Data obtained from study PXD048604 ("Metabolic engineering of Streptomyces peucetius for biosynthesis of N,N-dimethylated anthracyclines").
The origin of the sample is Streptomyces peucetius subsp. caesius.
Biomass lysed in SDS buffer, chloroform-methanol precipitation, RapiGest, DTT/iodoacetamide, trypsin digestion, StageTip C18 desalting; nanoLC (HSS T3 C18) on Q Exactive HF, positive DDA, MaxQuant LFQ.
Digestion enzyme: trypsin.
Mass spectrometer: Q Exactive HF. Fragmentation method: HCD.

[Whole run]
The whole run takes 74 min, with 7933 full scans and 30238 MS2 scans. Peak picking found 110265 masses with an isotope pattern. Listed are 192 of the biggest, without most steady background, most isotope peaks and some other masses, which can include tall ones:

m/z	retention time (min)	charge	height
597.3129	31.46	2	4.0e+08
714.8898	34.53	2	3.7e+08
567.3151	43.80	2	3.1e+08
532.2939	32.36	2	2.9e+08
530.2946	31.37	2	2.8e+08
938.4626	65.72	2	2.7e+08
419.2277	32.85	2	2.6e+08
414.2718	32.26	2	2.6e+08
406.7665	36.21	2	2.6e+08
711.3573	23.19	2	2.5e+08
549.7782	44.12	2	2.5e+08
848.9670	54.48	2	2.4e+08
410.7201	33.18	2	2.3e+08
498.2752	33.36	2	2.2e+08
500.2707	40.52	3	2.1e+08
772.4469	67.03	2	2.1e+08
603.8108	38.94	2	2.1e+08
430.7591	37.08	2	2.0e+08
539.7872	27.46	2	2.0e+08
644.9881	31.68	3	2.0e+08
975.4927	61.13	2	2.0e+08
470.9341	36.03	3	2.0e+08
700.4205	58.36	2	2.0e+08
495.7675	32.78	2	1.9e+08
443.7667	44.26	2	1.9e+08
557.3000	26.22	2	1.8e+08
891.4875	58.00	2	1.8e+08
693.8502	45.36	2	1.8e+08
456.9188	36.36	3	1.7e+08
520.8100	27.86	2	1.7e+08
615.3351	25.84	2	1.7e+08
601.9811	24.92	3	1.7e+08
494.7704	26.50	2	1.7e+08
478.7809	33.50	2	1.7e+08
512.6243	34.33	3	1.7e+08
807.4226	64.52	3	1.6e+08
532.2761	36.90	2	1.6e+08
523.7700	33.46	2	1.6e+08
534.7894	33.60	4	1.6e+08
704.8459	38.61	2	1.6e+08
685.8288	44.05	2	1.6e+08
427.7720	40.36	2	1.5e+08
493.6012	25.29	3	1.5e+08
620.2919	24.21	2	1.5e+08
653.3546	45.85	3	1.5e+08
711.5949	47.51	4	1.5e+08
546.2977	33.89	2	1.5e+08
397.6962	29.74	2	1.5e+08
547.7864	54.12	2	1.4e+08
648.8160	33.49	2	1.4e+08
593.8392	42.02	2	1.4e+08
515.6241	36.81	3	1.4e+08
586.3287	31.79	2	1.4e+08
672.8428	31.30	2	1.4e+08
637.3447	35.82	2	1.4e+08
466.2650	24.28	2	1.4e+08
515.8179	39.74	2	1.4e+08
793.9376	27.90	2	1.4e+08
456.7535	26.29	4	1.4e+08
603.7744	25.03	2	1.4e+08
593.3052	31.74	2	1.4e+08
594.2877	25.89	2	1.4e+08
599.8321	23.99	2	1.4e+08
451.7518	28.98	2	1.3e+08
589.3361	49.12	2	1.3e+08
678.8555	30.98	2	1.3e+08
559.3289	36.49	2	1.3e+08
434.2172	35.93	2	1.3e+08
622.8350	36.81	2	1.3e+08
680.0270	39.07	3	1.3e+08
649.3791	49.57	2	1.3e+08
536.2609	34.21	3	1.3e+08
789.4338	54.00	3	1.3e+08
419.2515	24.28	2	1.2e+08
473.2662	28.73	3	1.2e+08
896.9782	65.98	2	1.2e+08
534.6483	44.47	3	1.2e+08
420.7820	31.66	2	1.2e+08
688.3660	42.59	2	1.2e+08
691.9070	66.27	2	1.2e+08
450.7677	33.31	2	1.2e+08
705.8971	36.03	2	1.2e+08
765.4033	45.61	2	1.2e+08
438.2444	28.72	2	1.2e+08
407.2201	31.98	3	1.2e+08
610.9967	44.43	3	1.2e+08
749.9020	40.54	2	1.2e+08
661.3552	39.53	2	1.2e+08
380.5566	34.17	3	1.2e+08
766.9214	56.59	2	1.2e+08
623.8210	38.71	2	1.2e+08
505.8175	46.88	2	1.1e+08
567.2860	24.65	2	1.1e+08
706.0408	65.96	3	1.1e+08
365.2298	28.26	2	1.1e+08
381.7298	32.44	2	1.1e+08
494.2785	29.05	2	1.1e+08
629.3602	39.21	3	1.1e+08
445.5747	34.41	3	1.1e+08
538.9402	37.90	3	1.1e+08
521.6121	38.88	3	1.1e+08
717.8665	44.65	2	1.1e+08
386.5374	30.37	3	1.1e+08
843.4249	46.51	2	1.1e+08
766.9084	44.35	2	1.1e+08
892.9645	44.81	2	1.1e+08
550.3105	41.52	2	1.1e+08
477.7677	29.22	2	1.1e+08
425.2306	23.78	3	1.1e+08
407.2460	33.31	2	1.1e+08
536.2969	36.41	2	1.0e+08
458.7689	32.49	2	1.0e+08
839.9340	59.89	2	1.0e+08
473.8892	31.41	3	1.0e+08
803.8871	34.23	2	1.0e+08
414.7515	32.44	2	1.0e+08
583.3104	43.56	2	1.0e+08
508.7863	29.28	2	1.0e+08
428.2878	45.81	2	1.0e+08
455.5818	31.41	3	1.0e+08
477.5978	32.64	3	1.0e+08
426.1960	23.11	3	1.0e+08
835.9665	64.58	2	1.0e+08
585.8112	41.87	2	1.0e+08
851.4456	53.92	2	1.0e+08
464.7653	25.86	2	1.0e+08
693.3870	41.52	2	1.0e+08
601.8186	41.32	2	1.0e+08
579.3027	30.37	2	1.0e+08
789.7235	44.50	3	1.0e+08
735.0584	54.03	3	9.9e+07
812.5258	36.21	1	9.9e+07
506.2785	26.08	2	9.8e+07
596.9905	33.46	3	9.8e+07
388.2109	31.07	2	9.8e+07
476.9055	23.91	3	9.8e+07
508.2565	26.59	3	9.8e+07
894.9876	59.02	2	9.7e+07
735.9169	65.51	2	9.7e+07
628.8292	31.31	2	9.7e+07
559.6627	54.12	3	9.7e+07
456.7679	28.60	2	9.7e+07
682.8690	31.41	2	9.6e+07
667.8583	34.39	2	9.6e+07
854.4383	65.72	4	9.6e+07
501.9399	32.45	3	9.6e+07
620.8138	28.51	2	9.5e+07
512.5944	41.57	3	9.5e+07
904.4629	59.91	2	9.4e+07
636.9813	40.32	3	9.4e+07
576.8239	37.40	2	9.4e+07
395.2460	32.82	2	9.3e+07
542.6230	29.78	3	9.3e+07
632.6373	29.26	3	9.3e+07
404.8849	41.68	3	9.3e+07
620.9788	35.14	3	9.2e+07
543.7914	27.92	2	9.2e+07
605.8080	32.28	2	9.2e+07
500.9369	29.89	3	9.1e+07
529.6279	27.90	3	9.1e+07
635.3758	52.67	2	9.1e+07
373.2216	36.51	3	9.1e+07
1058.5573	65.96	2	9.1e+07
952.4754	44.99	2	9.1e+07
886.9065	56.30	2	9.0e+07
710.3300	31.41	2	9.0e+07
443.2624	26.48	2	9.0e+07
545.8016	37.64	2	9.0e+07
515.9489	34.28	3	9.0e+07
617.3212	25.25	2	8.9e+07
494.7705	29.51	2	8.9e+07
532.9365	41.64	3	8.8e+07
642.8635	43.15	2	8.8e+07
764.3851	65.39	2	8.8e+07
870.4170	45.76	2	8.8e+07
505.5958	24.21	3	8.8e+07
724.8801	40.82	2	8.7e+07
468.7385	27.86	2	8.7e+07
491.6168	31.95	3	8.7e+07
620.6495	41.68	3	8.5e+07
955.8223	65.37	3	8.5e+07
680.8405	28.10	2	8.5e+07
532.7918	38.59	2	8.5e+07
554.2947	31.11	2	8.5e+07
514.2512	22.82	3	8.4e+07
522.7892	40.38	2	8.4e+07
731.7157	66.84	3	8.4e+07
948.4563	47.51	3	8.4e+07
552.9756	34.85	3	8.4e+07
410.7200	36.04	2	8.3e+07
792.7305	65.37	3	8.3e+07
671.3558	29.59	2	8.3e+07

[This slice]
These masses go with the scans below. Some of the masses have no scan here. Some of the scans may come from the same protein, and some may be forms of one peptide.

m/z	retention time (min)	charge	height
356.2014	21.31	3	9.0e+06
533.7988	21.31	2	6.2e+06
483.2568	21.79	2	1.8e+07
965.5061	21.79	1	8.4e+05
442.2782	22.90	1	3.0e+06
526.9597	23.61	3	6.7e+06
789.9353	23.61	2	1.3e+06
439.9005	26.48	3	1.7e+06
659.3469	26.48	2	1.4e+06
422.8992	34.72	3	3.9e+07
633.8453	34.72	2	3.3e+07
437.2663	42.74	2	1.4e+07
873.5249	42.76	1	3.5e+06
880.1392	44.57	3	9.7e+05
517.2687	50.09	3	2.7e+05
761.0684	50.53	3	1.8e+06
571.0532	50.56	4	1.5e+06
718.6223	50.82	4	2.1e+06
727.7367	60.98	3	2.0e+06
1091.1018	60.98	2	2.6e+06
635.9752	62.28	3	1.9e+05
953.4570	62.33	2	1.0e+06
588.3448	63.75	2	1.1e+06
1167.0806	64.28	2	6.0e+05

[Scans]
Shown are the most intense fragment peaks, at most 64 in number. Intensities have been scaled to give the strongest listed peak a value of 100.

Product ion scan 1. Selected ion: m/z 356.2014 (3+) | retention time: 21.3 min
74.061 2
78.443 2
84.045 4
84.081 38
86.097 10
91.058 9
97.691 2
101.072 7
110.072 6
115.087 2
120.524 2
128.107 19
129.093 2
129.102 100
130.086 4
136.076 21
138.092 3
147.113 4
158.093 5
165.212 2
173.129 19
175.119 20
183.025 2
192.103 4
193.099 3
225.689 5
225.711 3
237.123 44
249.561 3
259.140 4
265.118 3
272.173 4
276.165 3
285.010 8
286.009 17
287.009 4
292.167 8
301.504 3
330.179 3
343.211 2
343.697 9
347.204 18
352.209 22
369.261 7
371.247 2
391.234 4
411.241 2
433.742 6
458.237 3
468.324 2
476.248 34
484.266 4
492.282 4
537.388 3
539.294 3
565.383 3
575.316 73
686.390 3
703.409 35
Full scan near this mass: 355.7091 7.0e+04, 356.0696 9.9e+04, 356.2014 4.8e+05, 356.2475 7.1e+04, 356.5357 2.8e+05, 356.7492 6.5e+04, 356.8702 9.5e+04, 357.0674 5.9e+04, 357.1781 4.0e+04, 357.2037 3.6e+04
Suggested sequence: VTYKVEATR
Chance of being right: 99%
Protein: DNA-directed RNA polymerase subunit alpha (rpoA, A0ABY6IA33)
Fragment matches:
175.119  y1
276.165  y2
347.204  y3
476.248  y4
575.316  y5
703.409  y6
352.209  y6^2
433.742  y7^2
484.266  y8^2
492.282  b4
158.093  y1-NH3
259.140  y2-NH3
330.179  y3-NH3
458.237  y4-H2O
686.390  y6-NH3
343.697  y6-NH3^2
173.129  a2
237.123  int TY-CO
265.118  int TY
292.167  int YK
391.234  int YKV
74.061  imm(T)
84.045  imm(E-H2O)
84.081  imm(K-NH3)
136.076  imm(Y)

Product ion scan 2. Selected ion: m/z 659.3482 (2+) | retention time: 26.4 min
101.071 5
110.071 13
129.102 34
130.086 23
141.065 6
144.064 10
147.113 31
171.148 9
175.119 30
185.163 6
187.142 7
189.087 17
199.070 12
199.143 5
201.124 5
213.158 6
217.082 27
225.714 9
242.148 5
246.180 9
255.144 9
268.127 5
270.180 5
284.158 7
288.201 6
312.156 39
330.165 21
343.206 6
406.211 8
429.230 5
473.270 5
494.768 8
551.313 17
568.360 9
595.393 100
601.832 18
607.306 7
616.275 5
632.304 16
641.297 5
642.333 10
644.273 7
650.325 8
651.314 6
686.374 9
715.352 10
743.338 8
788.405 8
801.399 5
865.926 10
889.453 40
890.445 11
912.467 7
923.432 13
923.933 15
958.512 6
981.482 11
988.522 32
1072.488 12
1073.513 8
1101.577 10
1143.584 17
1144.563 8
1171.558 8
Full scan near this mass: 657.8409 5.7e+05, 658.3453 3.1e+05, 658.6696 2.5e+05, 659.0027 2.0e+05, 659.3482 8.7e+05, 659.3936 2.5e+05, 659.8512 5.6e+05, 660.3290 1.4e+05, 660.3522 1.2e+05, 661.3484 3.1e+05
Suggested sequence: DTLVTRPEC(+57.02)VK
Chance of being right: 99%
Protein: LCP family protein (OGH68_29090, A0ABY6IDR6)
Fragment matches:
147.113  y1
246.180  y2
406.211  y3
632.304  y5
788.405  y6
889.453  y7
988.522  y8
494.768  y8^2
551.313  y9^2
601.832  y10^2
217.082  b2
330.165  b3
429.230  b4
686.374  b6
912.467  b8
1072.488  b9
1171.558  b10
129.102  y1-H2O
130.086  y1-NH3
199.070  b2-H2O
312.156  b3-H2O
189.087  a2
1143.584  a10
185.163  int LV-CO
201.124  int VT
213.158  int LV

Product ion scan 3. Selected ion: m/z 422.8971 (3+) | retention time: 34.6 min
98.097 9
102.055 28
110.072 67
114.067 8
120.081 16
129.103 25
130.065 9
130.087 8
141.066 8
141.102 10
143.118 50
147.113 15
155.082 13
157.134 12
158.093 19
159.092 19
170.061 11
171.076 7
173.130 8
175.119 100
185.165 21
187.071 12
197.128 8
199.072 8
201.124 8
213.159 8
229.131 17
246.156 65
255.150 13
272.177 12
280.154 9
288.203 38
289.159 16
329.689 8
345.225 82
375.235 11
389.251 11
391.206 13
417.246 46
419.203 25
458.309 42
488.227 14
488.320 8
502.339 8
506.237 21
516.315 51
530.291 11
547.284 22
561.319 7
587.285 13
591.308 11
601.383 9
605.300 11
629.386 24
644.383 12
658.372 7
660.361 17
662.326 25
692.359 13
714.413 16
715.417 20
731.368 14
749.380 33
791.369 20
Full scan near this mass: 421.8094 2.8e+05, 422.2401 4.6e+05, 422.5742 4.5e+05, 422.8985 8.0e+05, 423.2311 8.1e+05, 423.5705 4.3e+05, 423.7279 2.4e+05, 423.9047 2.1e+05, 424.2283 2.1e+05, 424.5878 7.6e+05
Suggested sequence: EGIHSVGELVAR
Chance of being right: 90%
Protein: DNA-directed RNA polymerase subunit alpha (rpoA, A0ABY6IA33)
Fragment matches:
175.119  y1
246.156  y2
345.225  y3
458.309  y4
187.071  b2
158.093  y1-NH3
229.131  y2-NH3
419.203  b4-H2O
506.237  b5-H2O
605.300  b6-H2O
662.326  b7-H2O
791.369  b8-H2O
102.055  a1
185.165  int LV-CO
213.159  int LV
110.072  imm(H)

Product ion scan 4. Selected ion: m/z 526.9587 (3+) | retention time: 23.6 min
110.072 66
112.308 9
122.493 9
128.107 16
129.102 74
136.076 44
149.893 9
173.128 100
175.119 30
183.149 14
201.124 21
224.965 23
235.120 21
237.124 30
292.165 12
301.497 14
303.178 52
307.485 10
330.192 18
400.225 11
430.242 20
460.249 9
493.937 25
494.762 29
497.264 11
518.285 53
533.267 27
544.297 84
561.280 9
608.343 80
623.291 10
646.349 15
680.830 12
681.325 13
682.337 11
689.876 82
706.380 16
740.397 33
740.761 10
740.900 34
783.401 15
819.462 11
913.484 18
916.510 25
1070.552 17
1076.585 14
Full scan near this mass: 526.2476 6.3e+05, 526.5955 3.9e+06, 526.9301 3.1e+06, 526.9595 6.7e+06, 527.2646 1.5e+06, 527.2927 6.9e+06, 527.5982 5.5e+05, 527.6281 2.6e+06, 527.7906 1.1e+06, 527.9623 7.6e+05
Against scan 1, the neutral mass is about 512.27 Da heavier. Shared peaks include that scan's y1. Shifted by that mass, divided by the ion's charge: that scan's y6^2 to 608.343 (y10^2 here), y7^2 to 689.876 (y11^2 here), y8^2 to 740.397 (y12^2 here).
Suggested sequence: VTYKVEATRVEQR
Chance of being right: 99%
Protein: DNA-directed RNA polymerase subunit alpha (rpoA, A0ABY6IA33)
Fragment matches:
175.119  y1
303.178  y2
430.242  y7^2
494.762  y8^2
544.297  y9^2
608.343  y10^2
689.876  y11^2
740.397  y12^2
493.937  y12^3
201.124  b2
1070.552  y9-NH3
173.128  a2
292.165  int YK
136.076  imm(Y)
740.900  y12^2 isotope

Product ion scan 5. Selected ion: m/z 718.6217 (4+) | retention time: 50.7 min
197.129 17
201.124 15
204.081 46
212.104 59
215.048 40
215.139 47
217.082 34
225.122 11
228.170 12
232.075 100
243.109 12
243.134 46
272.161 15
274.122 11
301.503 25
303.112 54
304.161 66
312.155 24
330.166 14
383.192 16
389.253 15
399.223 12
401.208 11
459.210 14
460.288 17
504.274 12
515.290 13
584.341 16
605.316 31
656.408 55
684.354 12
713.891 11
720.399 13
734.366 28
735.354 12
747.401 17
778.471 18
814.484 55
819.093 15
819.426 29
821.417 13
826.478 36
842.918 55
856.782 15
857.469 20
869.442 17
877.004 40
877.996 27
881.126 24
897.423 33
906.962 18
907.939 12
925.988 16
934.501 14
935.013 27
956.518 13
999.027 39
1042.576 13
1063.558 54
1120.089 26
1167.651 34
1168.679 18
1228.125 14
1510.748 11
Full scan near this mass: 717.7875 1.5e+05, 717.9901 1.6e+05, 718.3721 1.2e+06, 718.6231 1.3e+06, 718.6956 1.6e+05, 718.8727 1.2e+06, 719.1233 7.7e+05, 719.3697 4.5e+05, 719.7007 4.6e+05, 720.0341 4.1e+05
Suggested sequence: not identified

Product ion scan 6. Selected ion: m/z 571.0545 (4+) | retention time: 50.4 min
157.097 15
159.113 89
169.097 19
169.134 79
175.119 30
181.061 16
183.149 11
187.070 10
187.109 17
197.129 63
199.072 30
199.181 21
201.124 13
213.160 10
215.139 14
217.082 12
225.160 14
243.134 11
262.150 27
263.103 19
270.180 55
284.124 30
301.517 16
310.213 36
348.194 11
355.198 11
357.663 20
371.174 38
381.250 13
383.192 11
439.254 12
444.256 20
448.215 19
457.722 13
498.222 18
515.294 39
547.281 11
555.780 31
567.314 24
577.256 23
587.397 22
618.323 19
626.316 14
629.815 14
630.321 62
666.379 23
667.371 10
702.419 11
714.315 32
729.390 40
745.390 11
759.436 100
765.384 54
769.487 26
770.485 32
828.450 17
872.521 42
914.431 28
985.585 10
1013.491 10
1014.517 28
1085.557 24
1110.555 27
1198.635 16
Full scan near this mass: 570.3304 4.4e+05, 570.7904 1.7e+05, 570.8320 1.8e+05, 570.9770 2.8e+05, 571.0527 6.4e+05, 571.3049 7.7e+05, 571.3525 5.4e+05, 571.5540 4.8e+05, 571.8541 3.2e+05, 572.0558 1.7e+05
Suggested sequence: SVPADVDKIVFPVSIHEGESR
Chance of being right: 99%
Fragment matches:
175.119  y1
262.150  y2
448.215  y4
577.256  y5
714.315  y6
357.663  y6^2
914.431  y8
457.722  y8^2
1013.491  y9
1110.555  y10
555.780  y10^2
187.109  b2
355.198  b4
169.097  b2-H2O
159.113  a2
284.124  int PAD
383.192  int VPAD
498.222  int PADVD
626.316  int PADVDK

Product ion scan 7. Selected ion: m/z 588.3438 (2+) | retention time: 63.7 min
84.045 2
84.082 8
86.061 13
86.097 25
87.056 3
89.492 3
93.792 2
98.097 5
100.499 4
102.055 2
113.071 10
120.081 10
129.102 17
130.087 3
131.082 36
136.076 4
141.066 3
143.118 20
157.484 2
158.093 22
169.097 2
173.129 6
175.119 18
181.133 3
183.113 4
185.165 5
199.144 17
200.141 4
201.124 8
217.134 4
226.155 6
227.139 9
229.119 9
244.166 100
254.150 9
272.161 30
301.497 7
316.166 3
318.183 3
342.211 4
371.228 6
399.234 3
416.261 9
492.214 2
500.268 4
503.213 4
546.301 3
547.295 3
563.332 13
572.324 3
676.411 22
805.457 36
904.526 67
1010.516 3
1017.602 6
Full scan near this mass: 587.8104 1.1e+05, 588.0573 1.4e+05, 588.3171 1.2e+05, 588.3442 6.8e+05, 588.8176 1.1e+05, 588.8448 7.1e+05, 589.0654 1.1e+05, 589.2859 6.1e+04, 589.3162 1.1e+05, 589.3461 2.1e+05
Suggested sequence: (+57.02)-TLVELFGLAR
Chance of being right: 85%
Protein: DNA-directed RNA polymerase subunit alpha (rpoA, A0ABY6IA33)
Fragment matches:
175.119  y1
416.261  y4
563.332  y5
676.411  y6
805.457  y7
904.526  y8
1017.602  y9
272.161  b2
371.228  b3
500.268  b4
158.093  y1-NH3
342.211  y3-NH3
399.234  y4-NH3
546.301  y5-NH3
254.150  b2-H2O
131.082  a1
244.166  a2
201.124  int VE-CO
229.119  int VE
318.183  int LFG
84.045  imm(E-H2O)
86.097  imm(L/I)
102.055  imm(E)
120.081  imm(F)

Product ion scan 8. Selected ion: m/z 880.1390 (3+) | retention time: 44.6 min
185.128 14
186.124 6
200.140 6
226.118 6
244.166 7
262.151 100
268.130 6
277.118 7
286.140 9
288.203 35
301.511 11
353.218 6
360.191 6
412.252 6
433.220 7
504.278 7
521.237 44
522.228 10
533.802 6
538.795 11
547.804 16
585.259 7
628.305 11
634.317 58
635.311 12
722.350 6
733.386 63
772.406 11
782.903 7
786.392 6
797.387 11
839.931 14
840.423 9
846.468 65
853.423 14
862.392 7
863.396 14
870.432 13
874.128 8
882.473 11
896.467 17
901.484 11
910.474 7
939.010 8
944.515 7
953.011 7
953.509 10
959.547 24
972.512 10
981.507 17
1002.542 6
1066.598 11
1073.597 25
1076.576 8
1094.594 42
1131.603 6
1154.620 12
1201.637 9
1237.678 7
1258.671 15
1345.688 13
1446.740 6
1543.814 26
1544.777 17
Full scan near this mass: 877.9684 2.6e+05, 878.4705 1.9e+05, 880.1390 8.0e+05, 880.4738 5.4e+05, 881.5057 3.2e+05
Suggested sequence: AIGDDRPQKLPTSGQNLLVLGSDSR selected as M+1
Chance of being right: 90%
Fragment matches:
262.151  y2
521.237  y5
634.317  y6
733.386  y7
846.468  y8
959.547  y9
1073.597  y10
1201.637  y11
1258.671  y12
1345.688  y13
1446.740  y14
1543.814  y15
772.406  y15^2
185.128  b2
628.305  b6
853.423  b8
981.507  b9
1094.594  b10
547.804  b10^2
782.903  b15^2
839.931  b16^2
896.467  b17^2
953.011  b18^2
1002.542  b19^2
1076.576  b10-H2O
538.795  b10-H2O^2
944.515  b18-NH3^2
1066.598  a10
874.128  precursor-NH3^3
226.118  int PQ
286.140  int IGD
585.259  int PTSGQN
953.509  b18^2 isotope

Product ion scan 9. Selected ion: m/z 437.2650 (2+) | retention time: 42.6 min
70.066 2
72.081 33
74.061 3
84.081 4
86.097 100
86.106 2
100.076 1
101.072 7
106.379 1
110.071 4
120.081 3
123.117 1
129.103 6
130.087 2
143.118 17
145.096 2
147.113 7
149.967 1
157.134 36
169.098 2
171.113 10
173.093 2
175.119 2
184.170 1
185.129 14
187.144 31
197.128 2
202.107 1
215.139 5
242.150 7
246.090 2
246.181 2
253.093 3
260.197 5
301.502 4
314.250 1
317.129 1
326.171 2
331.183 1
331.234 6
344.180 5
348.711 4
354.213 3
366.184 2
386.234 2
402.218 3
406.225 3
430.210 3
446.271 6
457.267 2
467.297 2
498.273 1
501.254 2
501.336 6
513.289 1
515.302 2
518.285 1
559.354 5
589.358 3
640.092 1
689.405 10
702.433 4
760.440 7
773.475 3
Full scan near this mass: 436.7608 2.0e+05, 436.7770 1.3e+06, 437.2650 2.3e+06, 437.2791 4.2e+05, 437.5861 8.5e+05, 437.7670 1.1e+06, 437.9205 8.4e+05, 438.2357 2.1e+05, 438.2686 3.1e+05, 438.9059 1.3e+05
Suggested sequence: LAGMGLALK
Chance of being right: 99%
Protein: DNA-directed RNA polymerase subunit alpha (rpoA, A0ABY6IA33)
Fragment matches:
147.113  y1
260.197  y2
331.234  y3
501.336  y5
689.405  y7
760.440  y8
185.129  b2
242.150  b3
430.210  b5
129.103  y1-H2O
130.087  y1-NH3
157.134  a2
402.218  a5
143.118  int GL-CO
171.113  int GL
246.090  int GMG
317.129  int AGMG
84.081  imm(K-NH3)
86.097  imm(L/I)

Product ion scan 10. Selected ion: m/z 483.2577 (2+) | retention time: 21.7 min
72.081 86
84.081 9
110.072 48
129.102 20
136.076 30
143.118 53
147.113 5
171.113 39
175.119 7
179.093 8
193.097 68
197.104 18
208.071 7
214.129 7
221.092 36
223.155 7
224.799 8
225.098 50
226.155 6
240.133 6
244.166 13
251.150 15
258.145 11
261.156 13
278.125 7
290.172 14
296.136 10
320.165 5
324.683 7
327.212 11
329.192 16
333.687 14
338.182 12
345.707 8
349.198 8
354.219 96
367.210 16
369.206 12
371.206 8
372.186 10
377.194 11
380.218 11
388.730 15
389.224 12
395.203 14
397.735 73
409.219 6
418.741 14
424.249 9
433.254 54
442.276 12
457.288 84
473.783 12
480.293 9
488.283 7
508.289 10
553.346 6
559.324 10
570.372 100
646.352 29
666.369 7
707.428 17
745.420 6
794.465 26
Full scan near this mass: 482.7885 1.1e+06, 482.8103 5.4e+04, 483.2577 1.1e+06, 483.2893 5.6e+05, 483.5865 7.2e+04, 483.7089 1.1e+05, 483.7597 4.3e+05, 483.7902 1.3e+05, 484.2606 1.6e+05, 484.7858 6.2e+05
Suggested sequence: GYVSAVQNK
Chance of being right: 99%
Protein: DNA-directed RNA polymerase subunit alpha (rpoA, A0ABY6IA33)
Fragment matches:
147.113  y1
261.156  y2
488.283  y4
559.324  y5
646.352  y6
745.420  y7
221.092  b2
129.102  y1-H2O
371.206  y3-H2O
372.186  y3-NH3
193.097  a2
240.133  int VSA-H2O
258.145  int VSA
72.081  imm(V)
84.081  imm(K-NH3)
136.076  imm(Y)

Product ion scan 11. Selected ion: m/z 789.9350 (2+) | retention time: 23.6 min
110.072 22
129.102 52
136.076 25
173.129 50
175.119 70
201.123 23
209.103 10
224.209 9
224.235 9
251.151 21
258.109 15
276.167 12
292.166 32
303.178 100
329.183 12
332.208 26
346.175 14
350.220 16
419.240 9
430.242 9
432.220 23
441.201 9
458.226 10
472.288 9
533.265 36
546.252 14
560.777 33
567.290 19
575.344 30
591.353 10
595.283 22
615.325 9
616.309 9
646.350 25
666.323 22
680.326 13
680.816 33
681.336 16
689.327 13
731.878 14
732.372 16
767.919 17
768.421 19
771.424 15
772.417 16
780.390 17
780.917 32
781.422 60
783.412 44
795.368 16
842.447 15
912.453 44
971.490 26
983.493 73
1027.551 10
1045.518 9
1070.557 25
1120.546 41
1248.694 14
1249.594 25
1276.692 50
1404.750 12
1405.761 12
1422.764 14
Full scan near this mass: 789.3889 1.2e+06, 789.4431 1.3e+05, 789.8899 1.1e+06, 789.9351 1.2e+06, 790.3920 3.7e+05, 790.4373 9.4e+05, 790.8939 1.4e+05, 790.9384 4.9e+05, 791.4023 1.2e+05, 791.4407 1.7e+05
The same neutral mass as scan 4, at another charge and at about the same time. Shared peaks include that scan's b2, y1, y2 and y7^2.
Suggested sequence: VTYKVEATRVEQR
Chance of being right: 99%
Protein: DNA-directed RNA polymerase subunit alpha (rpoA, A0ABY6IA33)
Fragment matches:
175.119  y1
303.178  y2
432.220  y3
430.242  y7^2
201.123  b2
591.353  b5
1276.692  b11
1404.750  b12
842.447  y7-NH3
971.490  y8-NH3
1070.557  y9-NH3
346.175  b3-H2O
173.129  a2
1248.694  a11
781.422  precursor-NH3^2
136.076  imm(Y)
1405.761  b12 isotope
Looks chimeric with: SLQEHAEHLTAARD/2 at m/z 789.39, with b3 329.183, b4 458.226, y5 533.265, b5 595.283, y6 646.350, b6 666.323, y7 783.412, b7 795.368, y8 912.453, y9 983.493, y10 1120.546, y11 1249.594

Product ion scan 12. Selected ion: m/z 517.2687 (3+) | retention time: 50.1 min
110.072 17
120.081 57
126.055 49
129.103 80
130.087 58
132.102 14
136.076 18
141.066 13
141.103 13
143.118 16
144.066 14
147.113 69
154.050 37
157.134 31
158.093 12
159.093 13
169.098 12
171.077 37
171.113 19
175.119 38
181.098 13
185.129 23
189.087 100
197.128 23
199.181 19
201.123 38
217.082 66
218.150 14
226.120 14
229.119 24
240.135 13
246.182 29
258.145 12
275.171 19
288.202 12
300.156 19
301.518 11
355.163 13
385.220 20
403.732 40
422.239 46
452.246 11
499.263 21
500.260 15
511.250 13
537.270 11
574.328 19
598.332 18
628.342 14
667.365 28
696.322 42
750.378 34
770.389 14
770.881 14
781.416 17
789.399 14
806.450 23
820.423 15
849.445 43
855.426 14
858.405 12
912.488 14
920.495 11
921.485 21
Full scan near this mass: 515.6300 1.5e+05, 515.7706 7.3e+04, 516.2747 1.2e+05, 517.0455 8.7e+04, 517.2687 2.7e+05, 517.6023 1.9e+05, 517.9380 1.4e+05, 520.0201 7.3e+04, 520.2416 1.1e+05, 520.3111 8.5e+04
Suggested sequence: SEADLLDIRN(+0.98)FGAK
Chance of being right: 98%
Protein: DNA-directed RNA polymerase subunit alpha (rpoA, A0ABY6IA33)
Fragment matches:
147.113  y1
218.150  y2
275.171  y3
422.239  y4
537.270  y5
806.450  y7
403.732  y7^2
921.485  y8
574.328  y10^2
667.365  y12^2
217.082  b2
129.103  y1-H2O
130.087  y1-NH3
201.123  y2-NH3
258.145  y3-NH3
189.087  a2
300.156  int ADL
385.220  int DIR
120.081  imm(F)

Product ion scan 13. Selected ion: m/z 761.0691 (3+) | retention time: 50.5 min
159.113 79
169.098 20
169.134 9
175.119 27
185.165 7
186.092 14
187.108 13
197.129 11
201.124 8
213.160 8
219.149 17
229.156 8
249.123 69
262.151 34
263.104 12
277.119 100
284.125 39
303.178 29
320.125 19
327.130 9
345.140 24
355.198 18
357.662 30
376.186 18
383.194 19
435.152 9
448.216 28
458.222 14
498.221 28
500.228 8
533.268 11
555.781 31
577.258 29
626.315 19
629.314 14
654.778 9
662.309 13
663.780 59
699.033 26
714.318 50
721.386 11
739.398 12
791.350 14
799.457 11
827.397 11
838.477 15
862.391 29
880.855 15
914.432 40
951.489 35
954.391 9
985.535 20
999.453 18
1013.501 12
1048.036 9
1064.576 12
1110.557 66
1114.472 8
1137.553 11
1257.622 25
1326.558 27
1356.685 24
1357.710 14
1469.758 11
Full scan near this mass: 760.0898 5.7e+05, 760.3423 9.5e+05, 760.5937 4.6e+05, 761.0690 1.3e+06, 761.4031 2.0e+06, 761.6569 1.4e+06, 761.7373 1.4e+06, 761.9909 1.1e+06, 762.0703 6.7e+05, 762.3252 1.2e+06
Same neutral mass as scan 6, at another charge and at about the same time. Shared peaks include scan 6's y4, y5, y6, y6^2, y8, y9, y10 and y10^2.
Suggested sequence: SVPADVDKIVFPVSIHEGESR
Chance of being right: 99%
Fragment matches:
175.119  y1
262.151  y2
448.216  y4
577.258  y5
714.318  y6
357.662  y6^2
827.397  y7
914.432  y8
1013.501  y9
1110.557  y10
555.781  y10^2
1257.622  y11
629.314  y11^2
1356.685  y12
1048.036  y19^2
699.033  y19^3
187.108  b2
355.198  b4
169.098  b2-H2O
159.113  a2
284.125  int PAD
383.194  int VPAD
458.222  int DVDK
498.221  int PADVD
626.315  int PADVDK

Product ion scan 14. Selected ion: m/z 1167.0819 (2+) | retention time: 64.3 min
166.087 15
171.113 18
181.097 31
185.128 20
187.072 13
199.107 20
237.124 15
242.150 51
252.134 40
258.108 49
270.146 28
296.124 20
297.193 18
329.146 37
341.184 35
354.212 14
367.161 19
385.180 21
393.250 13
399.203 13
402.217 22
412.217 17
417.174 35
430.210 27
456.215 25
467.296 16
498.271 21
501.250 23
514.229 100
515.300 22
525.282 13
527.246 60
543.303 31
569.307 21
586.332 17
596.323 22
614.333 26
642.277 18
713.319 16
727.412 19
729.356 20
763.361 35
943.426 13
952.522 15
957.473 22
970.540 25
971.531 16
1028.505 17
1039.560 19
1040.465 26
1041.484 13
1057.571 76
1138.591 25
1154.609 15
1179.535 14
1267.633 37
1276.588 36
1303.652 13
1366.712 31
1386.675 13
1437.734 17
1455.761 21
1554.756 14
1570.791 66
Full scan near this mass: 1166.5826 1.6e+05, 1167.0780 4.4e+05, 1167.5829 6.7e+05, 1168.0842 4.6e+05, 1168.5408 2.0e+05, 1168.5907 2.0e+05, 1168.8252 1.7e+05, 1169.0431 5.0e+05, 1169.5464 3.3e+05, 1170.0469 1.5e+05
Compared with scan 9, the neutral mass is about 1459.63 Da heavier. Recurring here: that scan's b2, b3 and b5.
Suggested sequence: LAGMGLALKDSPPGFDPTAAADAF
Chance of being right: 99%
Protein: DNA-directed RNA polymerase subunit alpha (rpoA, A0ABY6IA33)
Fragment matches:
166.087  y1
237.124  y2
763.361  y8
1179.535  y12
1276.588  y13
185.128  b2
242.150  b3
430.210  b5
543.303  b6
614.333  b7
727.412  b8
970.540  b10
1057.571  b11
1154.609  b12
1455.761  b15
1570.791  b16
525.282  b6-H2O
596.323  b7-H2O
952.522  b10-H2O
1039.560  b11-H2O
569.307  b12-NH3^2
402.217  a5
515.300  a6
252.134  int PPG
258.108  int AAD
270.146  int PTA
329.146  int AAAD
341.184  int PTAA
399.203  int PPGF
412.217  int PTAAA
417.174  int PGFD
514.229  int PPGFD
527.246  int PTAAAD

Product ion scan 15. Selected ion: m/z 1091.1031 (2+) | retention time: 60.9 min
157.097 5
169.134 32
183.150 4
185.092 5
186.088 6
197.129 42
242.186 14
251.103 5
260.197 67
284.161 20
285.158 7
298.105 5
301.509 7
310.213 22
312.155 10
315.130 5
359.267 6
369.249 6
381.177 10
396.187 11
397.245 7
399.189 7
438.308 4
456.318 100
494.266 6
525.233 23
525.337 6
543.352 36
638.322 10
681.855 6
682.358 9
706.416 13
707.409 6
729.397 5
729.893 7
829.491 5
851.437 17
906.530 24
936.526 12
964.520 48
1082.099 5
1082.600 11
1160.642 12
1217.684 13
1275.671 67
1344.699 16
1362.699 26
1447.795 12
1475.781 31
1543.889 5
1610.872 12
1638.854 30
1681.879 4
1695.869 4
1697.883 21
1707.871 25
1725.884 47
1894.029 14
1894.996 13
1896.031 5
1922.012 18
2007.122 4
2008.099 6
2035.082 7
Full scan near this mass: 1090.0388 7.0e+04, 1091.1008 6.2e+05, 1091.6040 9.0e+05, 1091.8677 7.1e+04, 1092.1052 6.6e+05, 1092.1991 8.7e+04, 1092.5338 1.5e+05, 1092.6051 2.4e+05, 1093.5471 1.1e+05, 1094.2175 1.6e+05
Suggested sequence: (-17.03)-QVGQEIGRIPVDSIYSPVLK
Chance of being right: 99%
Protein: DNA-directed RNA polymerase subunit alpha (rpoA, A0ABY6IA33)
Fragment matches:
260.197  y2
359.267  y3
456.318  y4
543.352  y5
706.416  y6
906.530  y8
1217.684  y11
1543.889  y14
396.187  b4
525.233  b5
638.322  b6
851.437  b8
964.520  b9
1160.642  b11
1275.671  b12
1362.699  b13
681.855  b13^2
1475.781  b14
1638.854  b15
1725.884  b16
1922.012  b18
2035.082  b19
242.186  y2-H2O
438.308  y4-H2O
525.337  y5-H2O
251.103  b3-NH3
1344.699  b13-H2O
729.397  b14-H2O^2
729.893  b14-NH3^2
1707.871  b16-H2O
936.526  a9
1447.795  a14
1697.883  a16
1082.099  precursor-H2O^2
1082.600  precursor-NH3^2
157.097  int VG
169.134  int PV-CO
185.092  int SP
186.088  int GQ
197.129  int PV
284.161  int SPV
285.158  int VGQ
310.213  int IPV
312.155  int PVD
315.130  int GQE
397.245  int SPVL
399.189  int PVDS
682.358  b13^2 isotope

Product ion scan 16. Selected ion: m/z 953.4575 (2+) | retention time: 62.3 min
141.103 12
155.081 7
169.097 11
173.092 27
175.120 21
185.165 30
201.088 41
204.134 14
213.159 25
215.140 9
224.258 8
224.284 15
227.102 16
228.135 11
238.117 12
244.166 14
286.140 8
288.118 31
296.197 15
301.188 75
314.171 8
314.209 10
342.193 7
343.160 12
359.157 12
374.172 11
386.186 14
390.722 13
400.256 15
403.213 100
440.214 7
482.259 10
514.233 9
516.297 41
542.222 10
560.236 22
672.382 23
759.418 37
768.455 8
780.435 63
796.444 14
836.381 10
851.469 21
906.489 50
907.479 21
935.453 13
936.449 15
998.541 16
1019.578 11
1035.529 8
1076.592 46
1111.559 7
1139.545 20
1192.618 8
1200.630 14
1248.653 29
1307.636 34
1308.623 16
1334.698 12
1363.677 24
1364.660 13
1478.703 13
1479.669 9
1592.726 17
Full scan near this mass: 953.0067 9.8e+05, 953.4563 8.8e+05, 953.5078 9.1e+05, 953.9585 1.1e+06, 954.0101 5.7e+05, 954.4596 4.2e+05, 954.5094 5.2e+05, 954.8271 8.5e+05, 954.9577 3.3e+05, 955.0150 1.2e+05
Suggested sequence: AELNDDGDGLFSGVLPMR
Chance of being right: 99%
Fragment matches:
175.120  y1
403.213  y3
516.297  y4
672.382  y6
759.418  y7
906.489  y8
1019.578  y9
1076.592  y10
1248.653  y12
1363.677  y13
1478.703  y14
1592.726  y15
201.088  b2
314.171  b3
386.186  y3-NH3
173.092  a2
286.140  int DGL
343.160  int LND

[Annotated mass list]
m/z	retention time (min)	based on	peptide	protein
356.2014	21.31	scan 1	VTYKVEATR	rpoA
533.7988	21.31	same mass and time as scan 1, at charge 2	VTYKVEATR	rpoA
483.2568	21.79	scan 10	GYVSAVQNK	rpoA
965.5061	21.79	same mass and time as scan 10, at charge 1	GYVSAVQNK	rpoA
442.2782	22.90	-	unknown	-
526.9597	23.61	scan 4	VTYKVEATRVEQR	rpoA
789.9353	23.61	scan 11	VTYKVEATRVEQR	rpoA
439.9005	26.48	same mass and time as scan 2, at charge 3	DTLVTRPEC(+57.02)VK	LCP family protein (A0ABY6IDR6)
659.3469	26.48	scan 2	DTLVTRPEC(+57.02)VK	LCP family protein (A0ABY6IDR6)
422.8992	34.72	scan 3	EGIHSVGELVAR	rpoA
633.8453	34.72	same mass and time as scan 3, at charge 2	EGIHSVGELVAR	rpoA
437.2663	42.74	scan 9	LAGMGLALK	rpoA
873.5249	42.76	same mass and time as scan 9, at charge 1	LAGMGLALK	rpoA
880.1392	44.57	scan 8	AIGDDRPQKLPTSGQNLLVLGSDSR selected as M+1	-
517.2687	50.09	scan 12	SEADLLDIRN(+0.98)FGAK	rpoA
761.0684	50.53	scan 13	SVPADVDKIVFPVSIHEGESR	-
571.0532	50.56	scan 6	SVPADVDKIVFPVSIHEGESR	-
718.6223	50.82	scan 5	unknown	-
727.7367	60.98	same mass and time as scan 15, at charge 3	(-17.03)-QVGQEIGRIPVDSIYSPVLK	rpoA
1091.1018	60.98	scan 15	(-17.03)-QVGQEIGRIPVDSIYSPVLK	rpoA
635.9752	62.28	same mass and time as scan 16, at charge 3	AELNDDGDGLFSGVLPMR	-
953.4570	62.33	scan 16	AELNDDGDGLFSGVLPMR	-
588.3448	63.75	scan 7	(+57.02)-TLVELFGLAR	rpoA
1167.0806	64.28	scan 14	LAGMGLALKDSPPGFDPTAAADAF	rpoA

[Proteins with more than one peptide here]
- Scans 1, 3, 4, 7, 9, 10, 11, 12, 14 and 15: 9 peptides of DNA-directed RNA polymerase subunit alpha (rpoA, A0ABY6IA33). These scans cover residues 145-186, 214-223, 267-292 and 301-324 of its 340 residues.